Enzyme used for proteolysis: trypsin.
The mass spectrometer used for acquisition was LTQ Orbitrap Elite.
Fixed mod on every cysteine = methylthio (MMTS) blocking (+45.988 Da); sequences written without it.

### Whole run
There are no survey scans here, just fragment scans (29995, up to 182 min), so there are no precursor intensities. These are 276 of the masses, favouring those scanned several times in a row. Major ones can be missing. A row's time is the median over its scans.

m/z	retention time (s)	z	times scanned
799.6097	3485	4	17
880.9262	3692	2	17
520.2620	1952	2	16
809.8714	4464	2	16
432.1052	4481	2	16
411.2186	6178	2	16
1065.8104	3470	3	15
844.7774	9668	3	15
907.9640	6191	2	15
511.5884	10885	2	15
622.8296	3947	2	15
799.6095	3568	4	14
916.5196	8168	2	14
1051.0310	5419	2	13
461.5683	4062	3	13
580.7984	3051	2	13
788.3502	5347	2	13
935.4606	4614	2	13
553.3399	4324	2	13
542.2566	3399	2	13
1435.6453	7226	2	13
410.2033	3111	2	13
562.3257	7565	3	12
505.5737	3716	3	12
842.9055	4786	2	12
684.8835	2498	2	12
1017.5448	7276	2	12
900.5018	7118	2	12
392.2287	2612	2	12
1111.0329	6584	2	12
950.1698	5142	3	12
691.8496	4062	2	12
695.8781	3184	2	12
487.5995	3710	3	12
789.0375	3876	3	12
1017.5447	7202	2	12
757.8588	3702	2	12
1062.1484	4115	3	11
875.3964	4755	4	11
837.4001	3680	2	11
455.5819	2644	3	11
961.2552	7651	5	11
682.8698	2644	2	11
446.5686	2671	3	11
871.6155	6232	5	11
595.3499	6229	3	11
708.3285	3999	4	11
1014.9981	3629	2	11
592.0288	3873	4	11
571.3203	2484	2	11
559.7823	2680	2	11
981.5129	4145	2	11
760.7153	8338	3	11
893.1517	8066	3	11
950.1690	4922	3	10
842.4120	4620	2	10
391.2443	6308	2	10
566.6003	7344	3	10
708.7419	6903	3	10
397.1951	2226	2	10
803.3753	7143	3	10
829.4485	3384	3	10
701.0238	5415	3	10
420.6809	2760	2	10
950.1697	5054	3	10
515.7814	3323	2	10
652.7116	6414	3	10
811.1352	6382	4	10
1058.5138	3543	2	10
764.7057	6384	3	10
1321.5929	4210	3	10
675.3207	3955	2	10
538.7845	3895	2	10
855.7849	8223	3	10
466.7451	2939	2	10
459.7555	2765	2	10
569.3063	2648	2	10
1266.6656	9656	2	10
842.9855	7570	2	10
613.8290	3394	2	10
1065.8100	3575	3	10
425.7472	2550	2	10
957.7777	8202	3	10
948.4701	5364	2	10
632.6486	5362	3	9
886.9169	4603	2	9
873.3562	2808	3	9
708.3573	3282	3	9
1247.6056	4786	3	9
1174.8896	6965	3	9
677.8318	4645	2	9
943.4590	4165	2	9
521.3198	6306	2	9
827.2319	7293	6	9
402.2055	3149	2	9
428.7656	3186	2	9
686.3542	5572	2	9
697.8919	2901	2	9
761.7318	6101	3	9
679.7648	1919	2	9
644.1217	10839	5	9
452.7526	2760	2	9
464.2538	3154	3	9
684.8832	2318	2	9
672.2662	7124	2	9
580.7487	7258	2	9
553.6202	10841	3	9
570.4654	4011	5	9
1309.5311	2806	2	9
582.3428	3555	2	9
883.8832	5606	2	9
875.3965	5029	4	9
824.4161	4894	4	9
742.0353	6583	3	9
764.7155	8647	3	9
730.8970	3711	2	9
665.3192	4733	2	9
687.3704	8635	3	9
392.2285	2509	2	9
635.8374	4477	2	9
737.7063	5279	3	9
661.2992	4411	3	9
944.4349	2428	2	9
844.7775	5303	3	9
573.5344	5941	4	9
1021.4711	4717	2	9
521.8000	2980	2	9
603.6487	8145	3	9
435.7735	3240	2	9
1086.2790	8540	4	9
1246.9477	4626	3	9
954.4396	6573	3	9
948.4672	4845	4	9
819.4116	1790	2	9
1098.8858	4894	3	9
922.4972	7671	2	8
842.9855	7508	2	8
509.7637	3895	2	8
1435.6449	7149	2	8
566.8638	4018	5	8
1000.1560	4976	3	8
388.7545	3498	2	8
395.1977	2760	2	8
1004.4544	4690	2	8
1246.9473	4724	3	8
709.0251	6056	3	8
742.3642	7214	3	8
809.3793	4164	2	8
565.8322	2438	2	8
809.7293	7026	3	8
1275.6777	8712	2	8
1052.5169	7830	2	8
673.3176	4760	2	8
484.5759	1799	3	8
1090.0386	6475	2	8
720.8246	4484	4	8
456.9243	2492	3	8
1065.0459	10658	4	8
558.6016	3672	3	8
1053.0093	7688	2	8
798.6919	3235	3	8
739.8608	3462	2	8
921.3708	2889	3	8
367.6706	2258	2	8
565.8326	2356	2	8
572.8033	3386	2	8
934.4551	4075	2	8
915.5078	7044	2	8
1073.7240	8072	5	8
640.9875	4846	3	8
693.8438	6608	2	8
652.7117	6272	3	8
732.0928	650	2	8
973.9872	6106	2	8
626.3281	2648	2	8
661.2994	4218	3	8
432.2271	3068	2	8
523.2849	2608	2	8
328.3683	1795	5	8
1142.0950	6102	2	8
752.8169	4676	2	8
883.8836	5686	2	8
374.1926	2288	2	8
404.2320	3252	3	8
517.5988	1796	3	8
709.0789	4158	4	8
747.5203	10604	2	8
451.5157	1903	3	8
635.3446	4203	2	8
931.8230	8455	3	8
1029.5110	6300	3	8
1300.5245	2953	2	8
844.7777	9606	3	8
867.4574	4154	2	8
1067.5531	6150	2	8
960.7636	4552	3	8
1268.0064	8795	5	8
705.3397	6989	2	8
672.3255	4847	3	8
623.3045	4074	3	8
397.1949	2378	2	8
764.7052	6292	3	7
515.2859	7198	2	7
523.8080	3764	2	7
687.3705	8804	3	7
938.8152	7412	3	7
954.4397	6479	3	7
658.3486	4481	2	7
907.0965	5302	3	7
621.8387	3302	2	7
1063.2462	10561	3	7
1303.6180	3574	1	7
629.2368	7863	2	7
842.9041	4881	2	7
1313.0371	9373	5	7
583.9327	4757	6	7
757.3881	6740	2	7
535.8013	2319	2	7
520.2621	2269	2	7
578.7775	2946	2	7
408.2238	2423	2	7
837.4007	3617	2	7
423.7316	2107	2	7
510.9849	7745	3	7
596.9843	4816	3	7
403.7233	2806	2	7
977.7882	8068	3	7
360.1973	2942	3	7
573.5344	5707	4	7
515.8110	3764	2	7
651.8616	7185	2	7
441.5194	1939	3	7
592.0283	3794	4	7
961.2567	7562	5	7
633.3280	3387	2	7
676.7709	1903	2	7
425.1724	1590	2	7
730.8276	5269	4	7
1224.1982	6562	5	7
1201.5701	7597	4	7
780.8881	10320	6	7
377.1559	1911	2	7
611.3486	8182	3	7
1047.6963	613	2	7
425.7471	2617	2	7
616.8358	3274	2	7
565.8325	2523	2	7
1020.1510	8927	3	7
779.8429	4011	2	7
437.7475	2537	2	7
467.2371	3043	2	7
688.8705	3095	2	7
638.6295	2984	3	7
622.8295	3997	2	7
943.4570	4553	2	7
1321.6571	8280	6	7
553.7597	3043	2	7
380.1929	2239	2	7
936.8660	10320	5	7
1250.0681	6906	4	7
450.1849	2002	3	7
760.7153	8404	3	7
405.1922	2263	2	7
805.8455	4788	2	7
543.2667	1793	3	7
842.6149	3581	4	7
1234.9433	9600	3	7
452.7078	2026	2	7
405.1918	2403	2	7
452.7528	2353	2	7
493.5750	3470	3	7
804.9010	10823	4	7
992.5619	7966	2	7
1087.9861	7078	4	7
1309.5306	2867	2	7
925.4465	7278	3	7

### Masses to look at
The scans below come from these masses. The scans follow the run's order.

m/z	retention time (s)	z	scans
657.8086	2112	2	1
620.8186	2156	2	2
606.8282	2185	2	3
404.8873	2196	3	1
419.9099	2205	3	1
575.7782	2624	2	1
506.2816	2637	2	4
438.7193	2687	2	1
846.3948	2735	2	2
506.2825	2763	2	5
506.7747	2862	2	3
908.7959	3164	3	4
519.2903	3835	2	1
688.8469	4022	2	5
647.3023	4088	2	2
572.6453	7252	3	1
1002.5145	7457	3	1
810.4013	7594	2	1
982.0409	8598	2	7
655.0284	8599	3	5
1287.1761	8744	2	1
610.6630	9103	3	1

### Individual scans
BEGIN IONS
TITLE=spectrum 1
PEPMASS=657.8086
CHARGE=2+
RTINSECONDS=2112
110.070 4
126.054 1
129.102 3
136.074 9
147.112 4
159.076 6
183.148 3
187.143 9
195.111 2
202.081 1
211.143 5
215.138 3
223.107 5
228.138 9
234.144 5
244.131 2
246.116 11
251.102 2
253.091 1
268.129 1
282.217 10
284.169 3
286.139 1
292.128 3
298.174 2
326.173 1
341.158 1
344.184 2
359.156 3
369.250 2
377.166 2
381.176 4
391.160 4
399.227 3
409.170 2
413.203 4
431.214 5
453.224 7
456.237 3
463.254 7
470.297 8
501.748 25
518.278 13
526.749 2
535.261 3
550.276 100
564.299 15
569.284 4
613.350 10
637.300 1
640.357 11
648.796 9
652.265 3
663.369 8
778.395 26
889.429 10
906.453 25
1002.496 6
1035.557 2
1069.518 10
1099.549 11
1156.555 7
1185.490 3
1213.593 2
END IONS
Candidate peptides:
* TGSYQDVTTQSK, probability 0.90
Assigned peaks:
- 129.102: y1-H2O
- 136.074: Imm-Y
- 147.112: y1
- 159.076: b2
- 234.144: y2
- 381.176: a4
- 391.160: b4-H2O
- 409.170: b4
- 463.254: y4
- 526.749: y9-NH3(2+)
- 535.261: y9(2+)
- 564.299: y5
- 648.796: p-H2O(2+)
- 652.265: b6
- 663.369: y6
- 778.395: y7
- 889.429: y8-NH3
- 906.453: y8
- 1069.518: y9
- 1156.555: y10
- 1213.593: y11

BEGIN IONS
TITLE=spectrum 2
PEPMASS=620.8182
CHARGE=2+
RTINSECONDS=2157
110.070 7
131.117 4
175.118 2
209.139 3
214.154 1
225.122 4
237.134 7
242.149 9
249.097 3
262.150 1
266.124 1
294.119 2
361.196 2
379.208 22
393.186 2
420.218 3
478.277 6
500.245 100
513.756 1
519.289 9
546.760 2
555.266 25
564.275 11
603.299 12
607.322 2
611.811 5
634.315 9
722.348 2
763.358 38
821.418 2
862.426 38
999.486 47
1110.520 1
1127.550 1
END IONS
Candidate peptides:
* IQHVEDVASSR, probability 0.99
Assigned peaks:
- 110.070: Imm-H
- 175.118: y1
- 209.139: int(HV-CO)
- 214.154: a2
- 225.122: b2-NH3
- 237.134: int(HV)
- 242.149: b2
- 262.150: y2
- 266.124: int(QH)
- 361.196: b3-H2O
- 379.208: b3
- 420.218: y4
- 478.277: b4
- 500.245: y9(2+)
- 519.289: y5
- 555.266: y10-H2O(2+)
- 564.275: y10(2+)
- 607.322: b5
- 611.811: p-H2O(2+)
- 634.315: y6
- 722.348: b6
- 763.358: y7
- 821.418: b7
- 862.426: y8
- 999.486: y9
- 1110.520: y10-NH3
- 1127.550: y10

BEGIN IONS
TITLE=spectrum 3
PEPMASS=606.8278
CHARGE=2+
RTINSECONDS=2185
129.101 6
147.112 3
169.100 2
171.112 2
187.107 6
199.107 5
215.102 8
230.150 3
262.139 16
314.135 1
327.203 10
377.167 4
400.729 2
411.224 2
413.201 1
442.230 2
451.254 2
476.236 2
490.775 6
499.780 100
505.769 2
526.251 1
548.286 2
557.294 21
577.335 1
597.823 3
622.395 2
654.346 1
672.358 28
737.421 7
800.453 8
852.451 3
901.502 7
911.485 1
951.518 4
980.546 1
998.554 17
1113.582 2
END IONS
Candidate peptides:
* VDPTKPVVDDK, probability 0.99
Assigned peaks:
- 129.101: y1-H2O
- 147.112: y1
- 171.112: int(PT-CO)
- 187.107: a2
- 199.107: int(PT)
- 215.102: b2
- 230.150: int(TK)
- 262.139: y2
- 314.135: int(DPT)
- 327.203: int(PTK)
- 377.167: y3
- 400.729: y7(2+)
- 411.224: int(PVVD)
- 413.201: b4
- 442.230: int(DPTK)
- 451.254: y8(2+)
- 476.236: y4
- 490.775: y9-H2O(2+)
- 499.780: y9(2+)
- 526.251: int(PVVDD)
- 548.286: y10-H2O(2+)
- 557.294: y10(2+)
- 597.823: p-H2O(2+)
- 622.395: int(PTKPVV)
- 654.346: y6-H2O
- 672.358: y6
- 737.421: b7
- 800.453: y7
- 901.502: y8
- 951.518: b9
- 980.546: y9-H2O
- 998.554: y9
- 1113.582: y10

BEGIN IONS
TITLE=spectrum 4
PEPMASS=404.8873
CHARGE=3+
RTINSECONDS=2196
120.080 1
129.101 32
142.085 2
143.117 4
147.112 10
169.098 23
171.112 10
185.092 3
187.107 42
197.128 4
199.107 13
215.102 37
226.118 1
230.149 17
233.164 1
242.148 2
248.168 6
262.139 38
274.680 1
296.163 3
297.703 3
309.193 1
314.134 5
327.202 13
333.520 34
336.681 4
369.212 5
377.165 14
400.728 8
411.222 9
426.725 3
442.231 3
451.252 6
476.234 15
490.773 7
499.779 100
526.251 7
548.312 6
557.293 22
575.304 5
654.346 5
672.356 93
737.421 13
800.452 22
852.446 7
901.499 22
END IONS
Same neutral mass as scan 3, in a different charge state and at about the same time. Recurring here: scan 3's y4, y6, y7, y7(2+), y8, y8(2+), y9(2+) and y10(2+).
Candidate peptides:
* VDPTKPVVDDK, probability 0.99
Assigned peaks:
- 129.101: y1-H2O
- 147.112: y1
- 171.112: int(PT-CO)
- 187.107: a2
- 197.128: int(PV)
- 199.107: int(PT)
- 215.102: b2
- 230.149: int(TK)
- 262.139: y2
- 309.193: int(PTK-H2O)
- 314.134: int(DPT)
- 327.202: int(PTK)
- 333.520: y9(3+)
- 336.681: y6(2+)
- 369.212: b7(2+)
- 377.165: y3
- 400.728: y7(2+)
- 411.222: int(PVVD)
- 442.231: int(DPTK)
- 451.252: y8(2+)
- 476.234: y4
- 490.773: y9-H2O(2+)
- 499.779: y9(2+)
- 526.251: int(PVVDD)
- 557.293: y10(2+)
- 575.304: y5
- 654.346: y6-H2O
- 672.356: y6
- 737.421: b7
- 800.452: y7
- 901.499: y8

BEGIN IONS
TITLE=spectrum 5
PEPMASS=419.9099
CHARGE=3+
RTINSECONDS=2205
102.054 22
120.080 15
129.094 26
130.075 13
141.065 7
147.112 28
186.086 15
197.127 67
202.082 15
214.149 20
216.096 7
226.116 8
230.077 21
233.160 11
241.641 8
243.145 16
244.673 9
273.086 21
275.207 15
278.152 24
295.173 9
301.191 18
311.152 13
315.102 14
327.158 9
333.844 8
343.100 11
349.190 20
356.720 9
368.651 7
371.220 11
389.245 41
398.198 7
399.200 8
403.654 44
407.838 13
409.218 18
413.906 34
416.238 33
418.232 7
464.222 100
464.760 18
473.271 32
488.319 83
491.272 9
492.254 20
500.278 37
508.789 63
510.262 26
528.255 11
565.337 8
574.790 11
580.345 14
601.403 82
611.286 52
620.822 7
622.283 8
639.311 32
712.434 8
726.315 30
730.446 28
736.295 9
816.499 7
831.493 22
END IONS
Candidate peptides:
* QLANTEIVNKK, probability 0.99
Assigned peaks:
- 102.054: Imm-E
- 147.112: y1
- 186.086: int(AN)
- 216.096: int(NT)
- 243.145: int(NK)
- 275.207: y2
- 295.173: b3-H2O
- 356.720: y6-H2O(2+)
- 389.245: y3
- 409.218: b4-H2O
- 413.906: p-H2O(3+)
- 464.760: y8-NH3(2+)
- 473.271: y8(2+)
- 488.319: y4
- 500.278: y9-NH3(2+)
- 508.789: y9(2+)
- 510.262: b5-H2O
- 565.337: y10(2+)
- 601.403: y5
- 639.311: b6-H2O
- 712.434: y6-H2O
- 730.446: y6
- 831.493: y7

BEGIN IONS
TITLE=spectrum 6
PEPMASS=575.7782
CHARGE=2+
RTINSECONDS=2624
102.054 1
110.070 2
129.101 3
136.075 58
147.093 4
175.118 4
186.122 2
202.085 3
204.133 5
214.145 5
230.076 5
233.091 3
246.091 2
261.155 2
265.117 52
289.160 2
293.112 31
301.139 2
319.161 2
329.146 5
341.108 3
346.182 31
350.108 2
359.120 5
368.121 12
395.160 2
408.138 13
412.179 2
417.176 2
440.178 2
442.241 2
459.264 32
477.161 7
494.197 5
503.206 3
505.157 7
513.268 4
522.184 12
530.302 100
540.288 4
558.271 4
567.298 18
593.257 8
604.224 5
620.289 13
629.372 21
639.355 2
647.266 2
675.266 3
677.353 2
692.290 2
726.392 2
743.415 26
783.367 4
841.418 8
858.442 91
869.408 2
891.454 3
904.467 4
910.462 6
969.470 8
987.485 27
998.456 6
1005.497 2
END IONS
Candidate peptides:
* YEDNVALGNR, probability 0.99
Assigned peaks:
- 102.054: Imm-E
- 136.075: Imm-Y
- 175.118: y1
- 230.076: int(DN)
- 265.117: a2
- 289.160: y2
- 293.112: b2
- 329.146: int(DNV)
- 341.108: int(EDN-H2O)
- 346.182: y3
- 359.120: int(EDN)
- 408.138: b3
- 442.241: y4-NH3
- 459.264: y4
- 505.157: b4-NH3
- 513.268: y5-NH3
- 522.184: b4
- 530.302: y5
- 604.224: b5-NH3
- 629.372: y6
- 675.266: b6-NH3
- 692.290: b6
- 726.392: y7-NH3
- 743.415: y7
- 841.418: y8-NH3
- 858.442: y8
- 969.470: y9-H2O
- 987.485: y9

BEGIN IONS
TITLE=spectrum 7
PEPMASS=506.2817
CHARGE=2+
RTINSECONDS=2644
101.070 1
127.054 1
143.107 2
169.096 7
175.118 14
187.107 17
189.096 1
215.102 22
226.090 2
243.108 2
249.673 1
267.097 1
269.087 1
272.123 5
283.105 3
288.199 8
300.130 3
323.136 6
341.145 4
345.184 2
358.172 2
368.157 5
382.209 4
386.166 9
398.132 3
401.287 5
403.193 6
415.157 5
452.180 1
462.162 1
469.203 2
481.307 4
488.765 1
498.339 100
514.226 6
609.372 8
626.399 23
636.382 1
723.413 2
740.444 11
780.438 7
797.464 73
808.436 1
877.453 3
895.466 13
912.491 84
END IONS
Candidate peptides:
* VDGNQPLIR, probability 0.99
Assigned peaks:
- 101.070: Imm-Q
- 175.118: y1
- 187.107: a2
- 215.102: b2
- 243.108: int(NQ)
- 249.673: y4(2+)
- 272.123: b3
- 288.199: y2
- 300.130: int(GNQ)
- 358.172: a4
- 368.157: b4-H2O
- 386.166: b4
- 401.287: y3
- 415.157: int(DGNQ)
- 481.307: y4-NH3
- 498.339: y4
- 514.226: b5
- 609.372: y5-NH3
- 626.399: y5
- 723.413: y6-NH3
- 740.444: y6
- 780.438: y7-NH3
- 797.464: y7
- 895.466: y8-NH3
- 912.491: y8

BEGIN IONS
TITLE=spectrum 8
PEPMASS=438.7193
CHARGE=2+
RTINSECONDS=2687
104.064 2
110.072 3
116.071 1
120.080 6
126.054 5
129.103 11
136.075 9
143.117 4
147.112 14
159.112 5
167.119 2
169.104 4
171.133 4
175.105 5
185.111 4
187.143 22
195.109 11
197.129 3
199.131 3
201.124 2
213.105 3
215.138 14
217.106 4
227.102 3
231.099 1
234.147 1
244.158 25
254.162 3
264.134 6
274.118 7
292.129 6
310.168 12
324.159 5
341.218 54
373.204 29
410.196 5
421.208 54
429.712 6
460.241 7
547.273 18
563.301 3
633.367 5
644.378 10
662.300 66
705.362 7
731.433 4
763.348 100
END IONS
Candidate peptides:
* ITDSSPEK, probability 0.99
Assigned peaks:
- 129.103: y1-H2O
- 147.112: y1
- 187.143: a2
- 197.129: b2-H2O
- 215.138: b2
- 227.102: int(PE)
- 373.204: y3
- 429.712: p-H2O(2+)
- 460.241: y4
- 547.273: y5
- 662.300: y6
- 763.348: y7

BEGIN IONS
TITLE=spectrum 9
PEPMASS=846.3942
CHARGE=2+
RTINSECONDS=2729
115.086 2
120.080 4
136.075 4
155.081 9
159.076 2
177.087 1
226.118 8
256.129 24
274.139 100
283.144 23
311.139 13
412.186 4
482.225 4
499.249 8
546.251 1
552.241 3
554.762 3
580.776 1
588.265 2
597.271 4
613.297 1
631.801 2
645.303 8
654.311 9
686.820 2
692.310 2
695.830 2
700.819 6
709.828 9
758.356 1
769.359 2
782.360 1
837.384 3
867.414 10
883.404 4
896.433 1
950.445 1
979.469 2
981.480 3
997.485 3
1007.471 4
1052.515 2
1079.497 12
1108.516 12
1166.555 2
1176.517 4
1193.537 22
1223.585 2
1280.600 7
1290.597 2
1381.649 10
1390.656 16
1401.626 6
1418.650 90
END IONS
Candidate peptides:
* FYTGGNARPDNPQPGT, probability 0.99
Assigned peaks:
- 120.080: Imm-F
- 136.075: Imm-Y
- 155.081: int(PG)
- 159.076: y2-H2O
- 177.087: y2
- 226.118: int(PQ)
- 256.129: y3-H2O
- 274.139: y3
- 283.144: a2
- 311.139: b2
- 412.186: b3
- 482.225: y5-NH3
- 499.249: y5
- 552.241: int(PDNPQ)
- 588.265: b11-H2O(2+)
- 597.271: b11(2+)
- 613.297: y6
- 631.801: y13-H2O(2+)
- 700.819: b13-H2O(2+)
- 709.828: b13(2+)
- 758.356: b14(2+)
- 837.384: p-H2O(2+)
- 867.414: b8
- 981.480: y9
- 1052.515: y10
- 1079.497: b10
- 1166.555: y11
- 1176.517: b11-NH3
- 1193.537: b11
- 1223.585: y12
- 1280.600: y13
- 1290.597: b12
- 1381.649: y14
- 1390.656: a13
- 1401.626: b13-NH3
- 1418.650: b13

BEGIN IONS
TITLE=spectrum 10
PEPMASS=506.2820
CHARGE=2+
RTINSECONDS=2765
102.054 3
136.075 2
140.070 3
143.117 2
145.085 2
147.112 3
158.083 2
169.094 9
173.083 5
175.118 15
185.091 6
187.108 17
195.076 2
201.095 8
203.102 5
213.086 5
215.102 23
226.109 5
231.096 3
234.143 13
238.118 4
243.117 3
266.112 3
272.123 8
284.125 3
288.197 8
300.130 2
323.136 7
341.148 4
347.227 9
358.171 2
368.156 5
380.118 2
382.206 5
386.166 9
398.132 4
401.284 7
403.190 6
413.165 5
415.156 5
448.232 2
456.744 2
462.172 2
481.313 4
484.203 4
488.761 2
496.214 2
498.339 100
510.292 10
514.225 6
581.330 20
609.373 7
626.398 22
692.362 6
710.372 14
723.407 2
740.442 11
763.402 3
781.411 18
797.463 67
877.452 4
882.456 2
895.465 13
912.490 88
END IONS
Same precursor as scan 7, but 2 min later. Recurring here: scan 7's b5, y1, y3, y4, y5, y6, y7 and y8.
Candidate peptides:
* VDGNQPLIR, probability 0.99
Assigned peaks:
- 175.118: y1
- 187.108: a2
- 215.102: b2
- 272.123: b3
- 300.130: int(GNQ)
- 358.171: a4
- 368.156: b4-H2O
- 386.166: b4
- 401.284: y3
- 415.156: int(DGNQ)
- 448.232: y8-NH3(2+)
- 456.744: y8(2+)
- 481.313: y4-NH3
- 496.214: b5-H2O
- 498.339: y4
- 514.225: b5
- 609.373: y5-NH3
- 626.398: y5
- 723.407: y6-NH3
- 740.442: y6
- 797.463: y7
- 895.465: y8-NH3
- 912.490: y8
Apparently also in the isolation window: ETAEAYLSK, 2+, precursor 506.25. Ions: y1 147.112, b2 231.096, y2 234.143, y3 347.227, y4 510.292, y5 581.330, y6 710.372, y7 781.411, y8 882.456

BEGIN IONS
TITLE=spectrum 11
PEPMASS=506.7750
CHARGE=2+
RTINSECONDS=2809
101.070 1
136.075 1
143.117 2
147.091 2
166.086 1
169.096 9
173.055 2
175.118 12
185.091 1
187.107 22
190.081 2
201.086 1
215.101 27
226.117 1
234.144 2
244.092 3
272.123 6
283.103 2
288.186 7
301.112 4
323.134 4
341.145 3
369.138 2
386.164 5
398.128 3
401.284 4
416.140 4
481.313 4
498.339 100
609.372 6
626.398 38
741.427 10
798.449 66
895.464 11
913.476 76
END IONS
Compared with scan 10, the neutral mass is about 0.99 Da heavier. Shared peaks include that scan's b2, b3, y1, y3, y4 and y5. Shifted by that mass: that scan's y6 to 741.427, y7 to 798.449, y8 to 913.476.
Candidate peptides:
* VDGN(+0.98)QPLIR, probability 0.95
Assigned peaks:
- 101.070: Imm-Q
- 173.055: int(DG)
- 175.118: y1
- 187.107: a2
- 215.101: b2
- 226.117: int(QP)
- 244.092: int(N(+0.98)Q)
- 272.123: b3
- 301.112: int(GN(+0.98)Q)
- 341.145: int(N(+0.98)QP)
- 369.138: b4-H2O
- 401.284: y3
- 416.140: int(DGN(+0.98)Q)
- 481.313: y4-NH3
- 498.339: y4
- 609.372: y5-NH3
- 626.398: y5
- 741.427: y6
- 798.449: y7
- 895.464: y8-H2O
- 913.476: y8

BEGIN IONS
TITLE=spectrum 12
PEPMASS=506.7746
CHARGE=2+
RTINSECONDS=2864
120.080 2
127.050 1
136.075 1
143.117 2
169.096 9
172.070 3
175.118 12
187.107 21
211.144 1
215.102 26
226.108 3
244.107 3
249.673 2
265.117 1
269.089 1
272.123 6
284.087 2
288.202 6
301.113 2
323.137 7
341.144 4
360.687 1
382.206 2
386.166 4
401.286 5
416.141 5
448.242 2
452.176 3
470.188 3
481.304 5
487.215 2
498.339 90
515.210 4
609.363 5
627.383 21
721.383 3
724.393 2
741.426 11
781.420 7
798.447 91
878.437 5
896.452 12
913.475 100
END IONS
Same precursor as scan 11. A modification may sit on another residue here, which would move the fragments between the two sites. The peaks in common include scan 11's b2, b3, y1, y3, y4, y6, y7 and y8.
Candidate peptides:
* VDGNQ(+0.98)PLIR, probability 0.99
Assigned peaks:
- 172.070: int(GN)
- 175.118: y1
- 187.107: a2
- 211.144: int(PL)
- 215.102: b2
- 249.673: y4(2+)
- 272.123: b3
- 288.202: y2
- 301.113: int(GNQ(+0.98))
- 341.144: int(NQ(+0.98)P)
- 386.166: b4
- 401.286: y3
- 416.141: int(DGNQ(+0.98))
- 487.215: a5
- 498.339: y4
- 515.210: b5
- 627.383: y5
- 724.393: y6-NH3
- 741.426: y6
- 781.420: y7-NH3
- 798.447: y7
- 896.452: y8-NH3
- 913.475: y8

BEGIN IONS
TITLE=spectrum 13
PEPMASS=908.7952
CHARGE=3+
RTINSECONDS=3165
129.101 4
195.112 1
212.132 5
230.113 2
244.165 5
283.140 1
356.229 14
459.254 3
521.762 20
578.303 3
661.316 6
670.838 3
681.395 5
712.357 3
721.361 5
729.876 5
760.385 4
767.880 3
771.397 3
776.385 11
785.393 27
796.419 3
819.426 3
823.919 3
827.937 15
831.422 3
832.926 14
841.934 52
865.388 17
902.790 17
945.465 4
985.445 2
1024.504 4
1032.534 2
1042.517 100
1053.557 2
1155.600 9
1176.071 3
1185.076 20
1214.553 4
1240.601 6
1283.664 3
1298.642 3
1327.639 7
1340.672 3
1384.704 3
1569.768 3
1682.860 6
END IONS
Candidate peptides:
* KVQPEVDKETGETQIPNAVSDNTPK, probability 0.99
Assigned peaks:
- 129.101: y1-H2O
- 230.113: int(TQ)
- 244.165: y2
- 283.140: int(PNA)
- 356.229: b3
- 459.254: y4
- 521.762: y10(2+)
- 578.303: y11(2+)
- 661.316: y6
- 670.838: b12(2+)
- 681.395: b6
- 712.357: b13-H2O(2+)
- 721.361: b13(2+)
- 760.385: y7
- 776.385: b14-H2O(2+)
- 785.393: b14(2+)
- 796.419: b7
- 831.422: y8
- 832.926: b15-H2O(2+)
- 841.934: b15(2+)
- 902.790: p-H2O(3+)
- 945.465: y9
- 1024.504: y10-H2O
- 1032.534: b19(2+)
- 1042.517: y10
- 1053.557: b9
- 1155.600: y11
- 1176.071: y22-H2O(2+)
- 1185.076: y22(2+)
- 1240.601: y23-NH3(2+)
- 1283.664: y12
- 1298.642: y24(2+)
- 1340.672: b12
- 1384.704: y13
- 1569.768: b14
- 1682.860: b15

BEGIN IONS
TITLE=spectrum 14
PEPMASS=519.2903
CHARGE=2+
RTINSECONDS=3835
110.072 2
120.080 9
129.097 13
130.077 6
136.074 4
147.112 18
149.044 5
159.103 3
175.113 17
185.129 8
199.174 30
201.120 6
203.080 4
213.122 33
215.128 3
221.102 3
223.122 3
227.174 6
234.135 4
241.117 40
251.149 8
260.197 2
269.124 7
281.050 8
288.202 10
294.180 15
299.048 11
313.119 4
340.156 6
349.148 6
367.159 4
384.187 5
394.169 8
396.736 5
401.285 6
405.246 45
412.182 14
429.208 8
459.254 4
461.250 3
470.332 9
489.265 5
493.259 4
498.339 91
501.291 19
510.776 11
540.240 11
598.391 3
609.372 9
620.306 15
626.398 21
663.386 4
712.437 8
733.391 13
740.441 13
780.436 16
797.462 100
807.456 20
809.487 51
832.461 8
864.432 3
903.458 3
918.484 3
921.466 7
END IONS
Compared with scan 10, this peptide measures about 26.02 Da heavier. Shared peaks include scan 10's y3, y4, y5, y6 and y7. Shifted by that mass: that scan's b2 to 241.117, b4 to 412.182, b5 to 540.240.
Candidate peptides:
* (+26.02)-VDGNQPLIR, probability 0.85
Assigned peaks:
- 213.122: a2
- 227.174: int(LI)
- 241.117: b2
- 288.202: y2
- 384.187: a4
- 394.169: b4-H2O
- 401.285: y3
- 412.182: b4
- 498.339: y4
- 510.776: p-NH3(2+)
- 540.240: b5
- 609.372: y5-NH3
- 626.398: y5
- 740.441: y6
- 780.436: y7-NH3
- 797.462: y7

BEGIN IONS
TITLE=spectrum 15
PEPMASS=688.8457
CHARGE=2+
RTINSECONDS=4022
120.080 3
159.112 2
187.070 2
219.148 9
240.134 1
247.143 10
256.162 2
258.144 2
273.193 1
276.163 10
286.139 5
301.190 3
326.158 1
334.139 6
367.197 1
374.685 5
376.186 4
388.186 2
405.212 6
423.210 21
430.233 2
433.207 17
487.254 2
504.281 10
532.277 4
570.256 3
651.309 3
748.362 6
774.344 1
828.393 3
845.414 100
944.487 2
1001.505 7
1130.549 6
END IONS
Candidate peptides:
* VFEGVPPPYDTR, probability 0.99
Assigned peaks:
- 120.080: Imm-F
- 187.070: int(EG)
- 219.148: a2
- 247.143: b2
- 276.163: y2
- 286.139: int(EGV)
- 334.139: int(FEG)
- 374.685: y6(2+)
- 376.186: b3
- 405.212: a4
- 423.210: y7(2+)
- 433.207: b4
- 504.281: a5
- 532.277: b5
- 570.256: int(PPPYD)
- 651.309: y5
- 748.362: y6
- 828.393: y7-NH3
- 845.414: y7
- 944.487: y8
- 1001.505: y9
- 1130.549: y10

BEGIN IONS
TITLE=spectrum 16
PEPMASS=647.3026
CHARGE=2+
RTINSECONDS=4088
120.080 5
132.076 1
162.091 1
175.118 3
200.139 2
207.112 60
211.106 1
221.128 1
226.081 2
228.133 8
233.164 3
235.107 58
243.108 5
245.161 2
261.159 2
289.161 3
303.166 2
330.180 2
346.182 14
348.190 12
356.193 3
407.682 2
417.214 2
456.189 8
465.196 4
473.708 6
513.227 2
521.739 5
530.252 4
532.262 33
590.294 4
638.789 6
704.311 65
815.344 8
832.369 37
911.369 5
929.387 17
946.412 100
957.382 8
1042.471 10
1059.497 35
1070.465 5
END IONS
Candidate peptides:
* SFINQGDWGNR, probability 0.99
Assigned peaks:
- 120.080: Imm-F
- 175.118: y1
- 200.139: int(IN-CO)
- 207.112: a2
- 228.133: int(IN)
- 233.164: int(FI-CO)
- 235.107: b2
- 243.108: int(NQ)
- 261.159: int(FI)
- 289.161: y2
- 330.180: b3-H2O
- 346.182: y3
- 348.190: b3
- 356.193: int(INQ)
- 407.682: y7-H2O(2+)
- 465.196: y8-NH3(2+)
- 473.708: y8(2+)
- 521.739: y9-NH3(2+)
- 530.252: y9(2+)
- 532.262: y4
- 590.294: b5
- 638.789: p-NH3(2+)
- 704.311: y6
- 815.344: y7-NH3
- 832.369: y7
- 929.387: y8-NH3
- 946.412: y8
- 1042.471: y9-NH3
- 1059.497: y9

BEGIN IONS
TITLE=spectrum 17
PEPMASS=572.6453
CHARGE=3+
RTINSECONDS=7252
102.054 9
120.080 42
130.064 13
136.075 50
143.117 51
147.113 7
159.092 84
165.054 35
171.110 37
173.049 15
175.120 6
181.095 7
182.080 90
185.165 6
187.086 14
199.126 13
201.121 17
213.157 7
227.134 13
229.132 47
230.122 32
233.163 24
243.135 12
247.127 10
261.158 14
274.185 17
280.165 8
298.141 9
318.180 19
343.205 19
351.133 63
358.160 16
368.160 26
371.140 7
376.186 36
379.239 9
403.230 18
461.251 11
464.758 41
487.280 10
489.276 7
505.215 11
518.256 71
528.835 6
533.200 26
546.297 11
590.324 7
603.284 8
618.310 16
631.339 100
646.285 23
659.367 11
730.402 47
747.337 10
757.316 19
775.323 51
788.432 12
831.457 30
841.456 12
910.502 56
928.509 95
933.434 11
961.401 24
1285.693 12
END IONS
Candidate peptides:
* AVFLDLEPTVIDEVR, probability 0.99
Assigned peaks:
- 102.054: Imm-E
- 120.080: Imm-F
- 143.117: a2
- 171.110: b2
- 175.120: y1
- 201.121: int(TV)
- 233.163: int(FL-CO)
- 243.135: int(LE)
- 261.158: int(FL)
- 274.185: y2
- 318.180: b3
- 358.160: int(DLE)
- 376.186: int(FLD)
- 403.230: y3
- 464.758: y8(2+)
- 518.256: y4
- 546.297: b5
- 631.339: y5
- 659.367: b6
- 730.402: y6
- 788.432: b7
- 831.457: y7
- 910.502: y8-H2O
- 928.509: y8

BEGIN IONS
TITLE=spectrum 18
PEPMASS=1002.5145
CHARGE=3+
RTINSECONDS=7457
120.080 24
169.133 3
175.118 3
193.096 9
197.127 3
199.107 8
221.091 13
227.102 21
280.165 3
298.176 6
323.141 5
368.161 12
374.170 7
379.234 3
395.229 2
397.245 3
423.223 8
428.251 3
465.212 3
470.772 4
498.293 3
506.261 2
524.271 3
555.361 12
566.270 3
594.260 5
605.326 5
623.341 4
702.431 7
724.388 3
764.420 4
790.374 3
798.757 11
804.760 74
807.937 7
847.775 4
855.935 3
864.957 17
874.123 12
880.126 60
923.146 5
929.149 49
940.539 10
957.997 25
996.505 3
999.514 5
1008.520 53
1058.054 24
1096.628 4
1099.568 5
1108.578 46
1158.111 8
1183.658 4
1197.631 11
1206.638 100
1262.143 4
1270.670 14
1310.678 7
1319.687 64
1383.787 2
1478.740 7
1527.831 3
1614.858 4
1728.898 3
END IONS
Candidate peptides:
* SAIQIDQ(+0.98)LIEKDYSESSLLYYVGRGR selected as M+1, probability 0.30
* SAIQ(+0.98)IDQLIEKDYSESSLLYYVGRGR selected as M+1, probability 0.25
* SAIQIDQLIEKDYSESSLLYYVGRGR selected as M+2, probability 0.05
Assigned peaks (first sequence):
- 175.118: y1
- 996.505: p-NH3(3+)
- 1096.628: y9
- 1183.658: y10
- 1270.670: y11

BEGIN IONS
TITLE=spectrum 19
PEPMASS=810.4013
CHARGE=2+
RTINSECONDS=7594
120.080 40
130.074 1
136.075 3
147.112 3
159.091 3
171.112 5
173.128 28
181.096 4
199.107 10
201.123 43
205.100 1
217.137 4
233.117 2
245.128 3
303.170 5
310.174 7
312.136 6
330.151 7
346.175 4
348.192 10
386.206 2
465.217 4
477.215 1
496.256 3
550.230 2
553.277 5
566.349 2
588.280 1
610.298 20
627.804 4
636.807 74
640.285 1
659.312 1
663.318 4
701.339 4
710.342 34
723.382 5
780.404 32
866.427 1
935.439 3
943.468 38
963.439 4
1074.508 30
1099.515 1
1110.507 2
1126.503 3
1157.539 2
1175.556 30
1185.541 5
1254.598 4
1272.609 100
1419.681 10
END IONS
Candidate peptides:
* SLFPTMYGIGGWYK, probability 0.99
Assigned peaks:
- 120.080: Imm-F
- 136.075: Imm-Y
- 147.112: y1
- 159.091: Imm-W
- 171.112: int(GI)
- 173.128: a2
- 181.096: int(PT-H2O)
- 199.107: int(PT)
- 201.123: b2
- 245.128: int(FP)
- 310.174: y2
- 312.136: int(PTM-H2O)
- 330.151: int(PTM)
- 346.175: int(FPT)
- 348.192: b3
- 465.217: int(MYGI)
- 477.215: int(FPTM)
- 496.256: y3
- 550.230: int(PTMYG)
- 553.277: y4
- 588.280: y10(2+)
- 610.298: y5
- 627.804: y11-H2O(2+)
- 636.807: y11(2+)
- 663.318: int(PTMYGI)
- 701.339: y12-H2O(2+)
- 710.342: y12(2+)
- 723.382: y6
- 780.404: y7
- 943.468: y8
- 1074.508: y9
- 1157.539: y10-H2O
- 1175.556: y10
- 1254.598: y11-H2O
- 1272.609: y11
- 1419.681: y12

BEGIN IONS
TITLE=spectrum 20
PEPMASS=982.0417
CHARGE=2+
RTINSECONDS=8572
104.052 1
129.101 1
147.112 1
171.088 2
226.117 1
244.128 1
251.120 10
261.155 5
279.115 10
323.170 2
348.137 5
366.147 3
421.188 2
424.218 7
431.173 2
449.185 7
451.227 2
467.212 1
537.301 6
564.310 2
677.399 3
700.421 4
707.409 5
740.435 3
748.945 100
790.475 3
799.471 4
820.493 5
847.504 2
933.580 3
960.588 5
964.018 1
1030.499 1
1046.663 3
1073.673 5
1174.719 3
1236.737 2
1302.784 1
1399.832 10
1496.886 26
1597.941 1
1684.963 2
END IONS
Candidate peptides:
* MFSTPPQQLILGIIYNK, probability 0.99
Assigned peaks:
- 104.052: Imm-M
- 129.101: y1-H2O
- 147.112: y1
- 226.117: int(PQ)
- 244.128: y2-NH3
- 251.120: a2
- 261.155: y2
- 279.115: b2
- 323.170: int(PPQ)
- 348.137: b3-H2O
- 366.147: b3
- 424.218: y3
- 449.185: b4-H2O
- 451.227: int(PPQQ)
- 537.301: y4
- 677.399: int(PPQQLI)
- 700.421: y12(2+)
- 707.409: y6
- 740.435: y13-NH3(2+)
- 748.945: y13(2+)
- 790.475: y14-H2O(2+)
- 799.471: y14(2+)
- 820.493: y7
- 933.580: y8
- 1030.499: b9
- 1046.663: y9
- 1174.719: y10
- 1302.784: y11
- 1399.832: y12
- 1496.886: y13
- 1597.941: y14
- 1684.963: y15

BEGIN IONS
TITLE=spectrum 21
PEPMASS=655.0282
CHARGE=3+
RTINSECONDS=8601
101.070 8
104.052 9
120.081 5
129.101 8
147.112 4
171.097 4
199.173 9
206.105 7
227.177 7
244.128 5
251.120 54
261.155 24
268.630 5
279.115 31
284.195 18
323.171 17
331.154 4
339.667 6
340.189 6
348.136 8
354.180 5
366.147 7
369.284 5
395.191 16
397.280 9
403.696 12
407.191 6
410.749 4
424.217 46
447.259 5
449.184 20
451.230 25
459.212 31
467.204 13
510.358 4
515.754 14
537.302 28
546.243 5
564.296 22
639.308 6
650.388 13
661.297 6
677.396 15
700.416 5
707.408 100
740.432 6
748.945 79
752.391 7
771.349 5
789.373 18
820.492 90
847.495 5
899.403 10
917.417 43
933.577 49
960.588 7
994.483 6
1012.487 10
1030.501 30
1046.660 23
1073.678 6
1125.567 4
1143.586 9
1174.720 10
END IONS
Same neutral mass as scan 20, at another charge and at about the same time. Shared peaks include scan 20's y4, y6, y7, y8, y9, y10, y12(2+) and y13(2+).
Candidate peptides:
* MFSTPPQQLILGIIYNK, probability 0.99
Assigned peaks:
- 101.070: Imm-Q
- 104.052: Imm-M
- 120.081: Imm-F
- 129.101: y1-H2O
- 147.112: y1
- 227.177: int(LI)
- 244.128: y2-NH3
- 251.120: a2
- 261.155: y2
- 279.115: b2
- 284.195: int(ILG)
- 323.171: int(PPQ)
- 348.136: b3-H2O
- 366.147: b3
- 397.280: int(LILG)
- 407.191: y3-NH3
- 410.749: y7(2+)
- 424.217: y3
- 447.259: int(GIIY)
- 449.184: b4-H2O
- 451.230: int(PPQQ)
- 537.302: y4
- 546.243: b5-H2O
- 650.388: y5
- 661.297: b6
- 677.396: int(PPQQLI)
- 700.416: y12(2+)
- 707.408: y6
- 740.432: y13-NH3(2+)
- 748.945: y13(2+)
- 771.349: b7-H2O
- 820.492: y7
- 899.403: b8-H2O
- 917.417: b8
- 933.577: y8
- 1012.487: b9-H2O
- 1030.501: b9
- 1046.660: y9
- 1125.567: b10-H2O
- 1143.586: b10
- 1174.720: y10

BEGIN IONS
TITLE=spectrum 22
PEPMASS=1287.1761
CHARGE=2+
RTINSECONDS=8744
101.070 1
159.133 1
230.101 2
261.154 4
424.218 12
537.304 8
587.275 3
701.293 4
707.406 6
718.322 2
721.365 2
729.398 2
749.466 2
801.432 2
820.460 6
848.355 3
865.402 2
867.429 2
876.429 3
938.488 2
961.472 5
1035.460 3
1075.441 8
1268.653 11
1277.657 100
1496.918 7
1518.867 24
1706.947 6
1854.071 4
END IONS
Candidate peptides:
* QTQTQMFSTPKLKLM(+15.99)LGVVYNK selected as M+2, probability 0.55
Assigned peaks:
- 101.070: a1
- 261.154: y2
- 424.218: y3
- 587.275: b5
- 701.293: b6-NH3
- 718.322: b6
- 848.355: b7-NH3
- 865.402: b7
- 938.488: b16-NH3(2+)
- 1035.460: b9-H2O
- 1277.657: p-NH3(2+)
- 1854.071: y16

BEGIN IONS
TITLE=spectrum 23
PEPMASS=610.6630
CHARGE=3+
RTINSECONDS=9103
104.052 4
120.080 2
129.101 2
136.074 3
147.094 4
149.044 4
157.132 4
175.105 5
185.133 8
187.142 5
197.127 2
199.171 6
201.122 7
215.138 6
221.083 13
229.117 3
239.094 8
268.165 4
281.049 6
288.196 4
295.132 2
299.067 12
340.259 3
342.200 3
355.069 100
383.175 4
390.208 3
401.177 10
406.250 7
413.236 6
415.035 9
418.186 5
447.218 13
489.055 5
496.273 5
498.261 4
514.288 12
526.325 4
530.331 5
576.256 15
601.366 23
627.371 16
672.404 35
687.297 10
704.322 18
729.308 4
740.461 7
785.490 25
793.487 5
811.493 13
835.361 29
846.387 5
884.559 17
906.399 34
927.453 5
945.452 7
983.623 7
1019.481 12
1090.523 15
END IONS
Candidate peptides:
* LTALDIIALAMQEGNEK, probability 0.99
Assigned peaks:
- 104.052: Imm-M
- 129.101: y1-H2O
- 187.142: a2
- 197.127: b2-H2O
- 215.138: b2
- 268.165: b3-H2O
- 342.200: int(LDI)
- 413.236: int(ALDI)
- 418.186: y7(2+)
- 447.218: y4
- 496.273: b5-H2O
- 514.288: b5
- 576.256: y5
- 627.371: b6
- 687.297: y6-NH3
- 704.322: y6
- 740.461: b7
- 793.487: b8-H2O
- 811.493: b8
- 835.361: y7
- 906.399: y8
- 1019.481: y9
- 1090.523: y10

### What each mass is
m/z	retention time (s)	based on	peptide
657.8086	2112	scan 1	TGSYQDVTTQSK
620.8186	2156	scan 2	IQHVEDVASSR
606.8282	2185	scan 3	VDPTKPVVDDK
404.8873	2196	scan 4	VDPTKPVVDDK
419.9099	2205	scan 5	QLANTEIVNKK
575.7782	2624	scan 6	YEDNVALGNR
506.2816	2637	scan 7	VDGNQPLIR
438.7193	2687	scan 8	ITDSSPEK
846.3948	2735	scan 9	FYTGGNARPDNPQPGT
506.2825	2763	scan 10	VDGNQPLIR
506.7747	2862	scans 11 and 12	VDGNQ(+0.98)PLIR
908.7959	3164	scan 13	KVQPEVDKETGETQIPNAVSDNTPK
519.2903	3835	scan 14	(+26.02)-VDGNQPLIR
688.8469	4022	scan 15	VFEGVPPPYDTR
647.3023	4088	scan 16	SFINQGDWGNR
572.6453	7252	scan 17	AVFLDLEPTVIDEVR
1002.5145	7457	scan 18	SAIQIDQ(+0.98)LIEKDYSESSLLYYVGRGR selected as M+1 (only a guess)
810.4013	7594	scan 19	SLFPTMYGIGGWYK
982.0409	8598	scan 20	MFSTPPQQLILGIIYNK
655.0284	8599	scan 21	MFSTPPQQLILGIIYNK
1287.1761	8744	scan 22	QTQTQMFSTPKLKLM(+15.99)LGVVYNK selected as M+2 (uncertain)
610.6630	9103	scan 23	LTALDIIALAMQEGNEK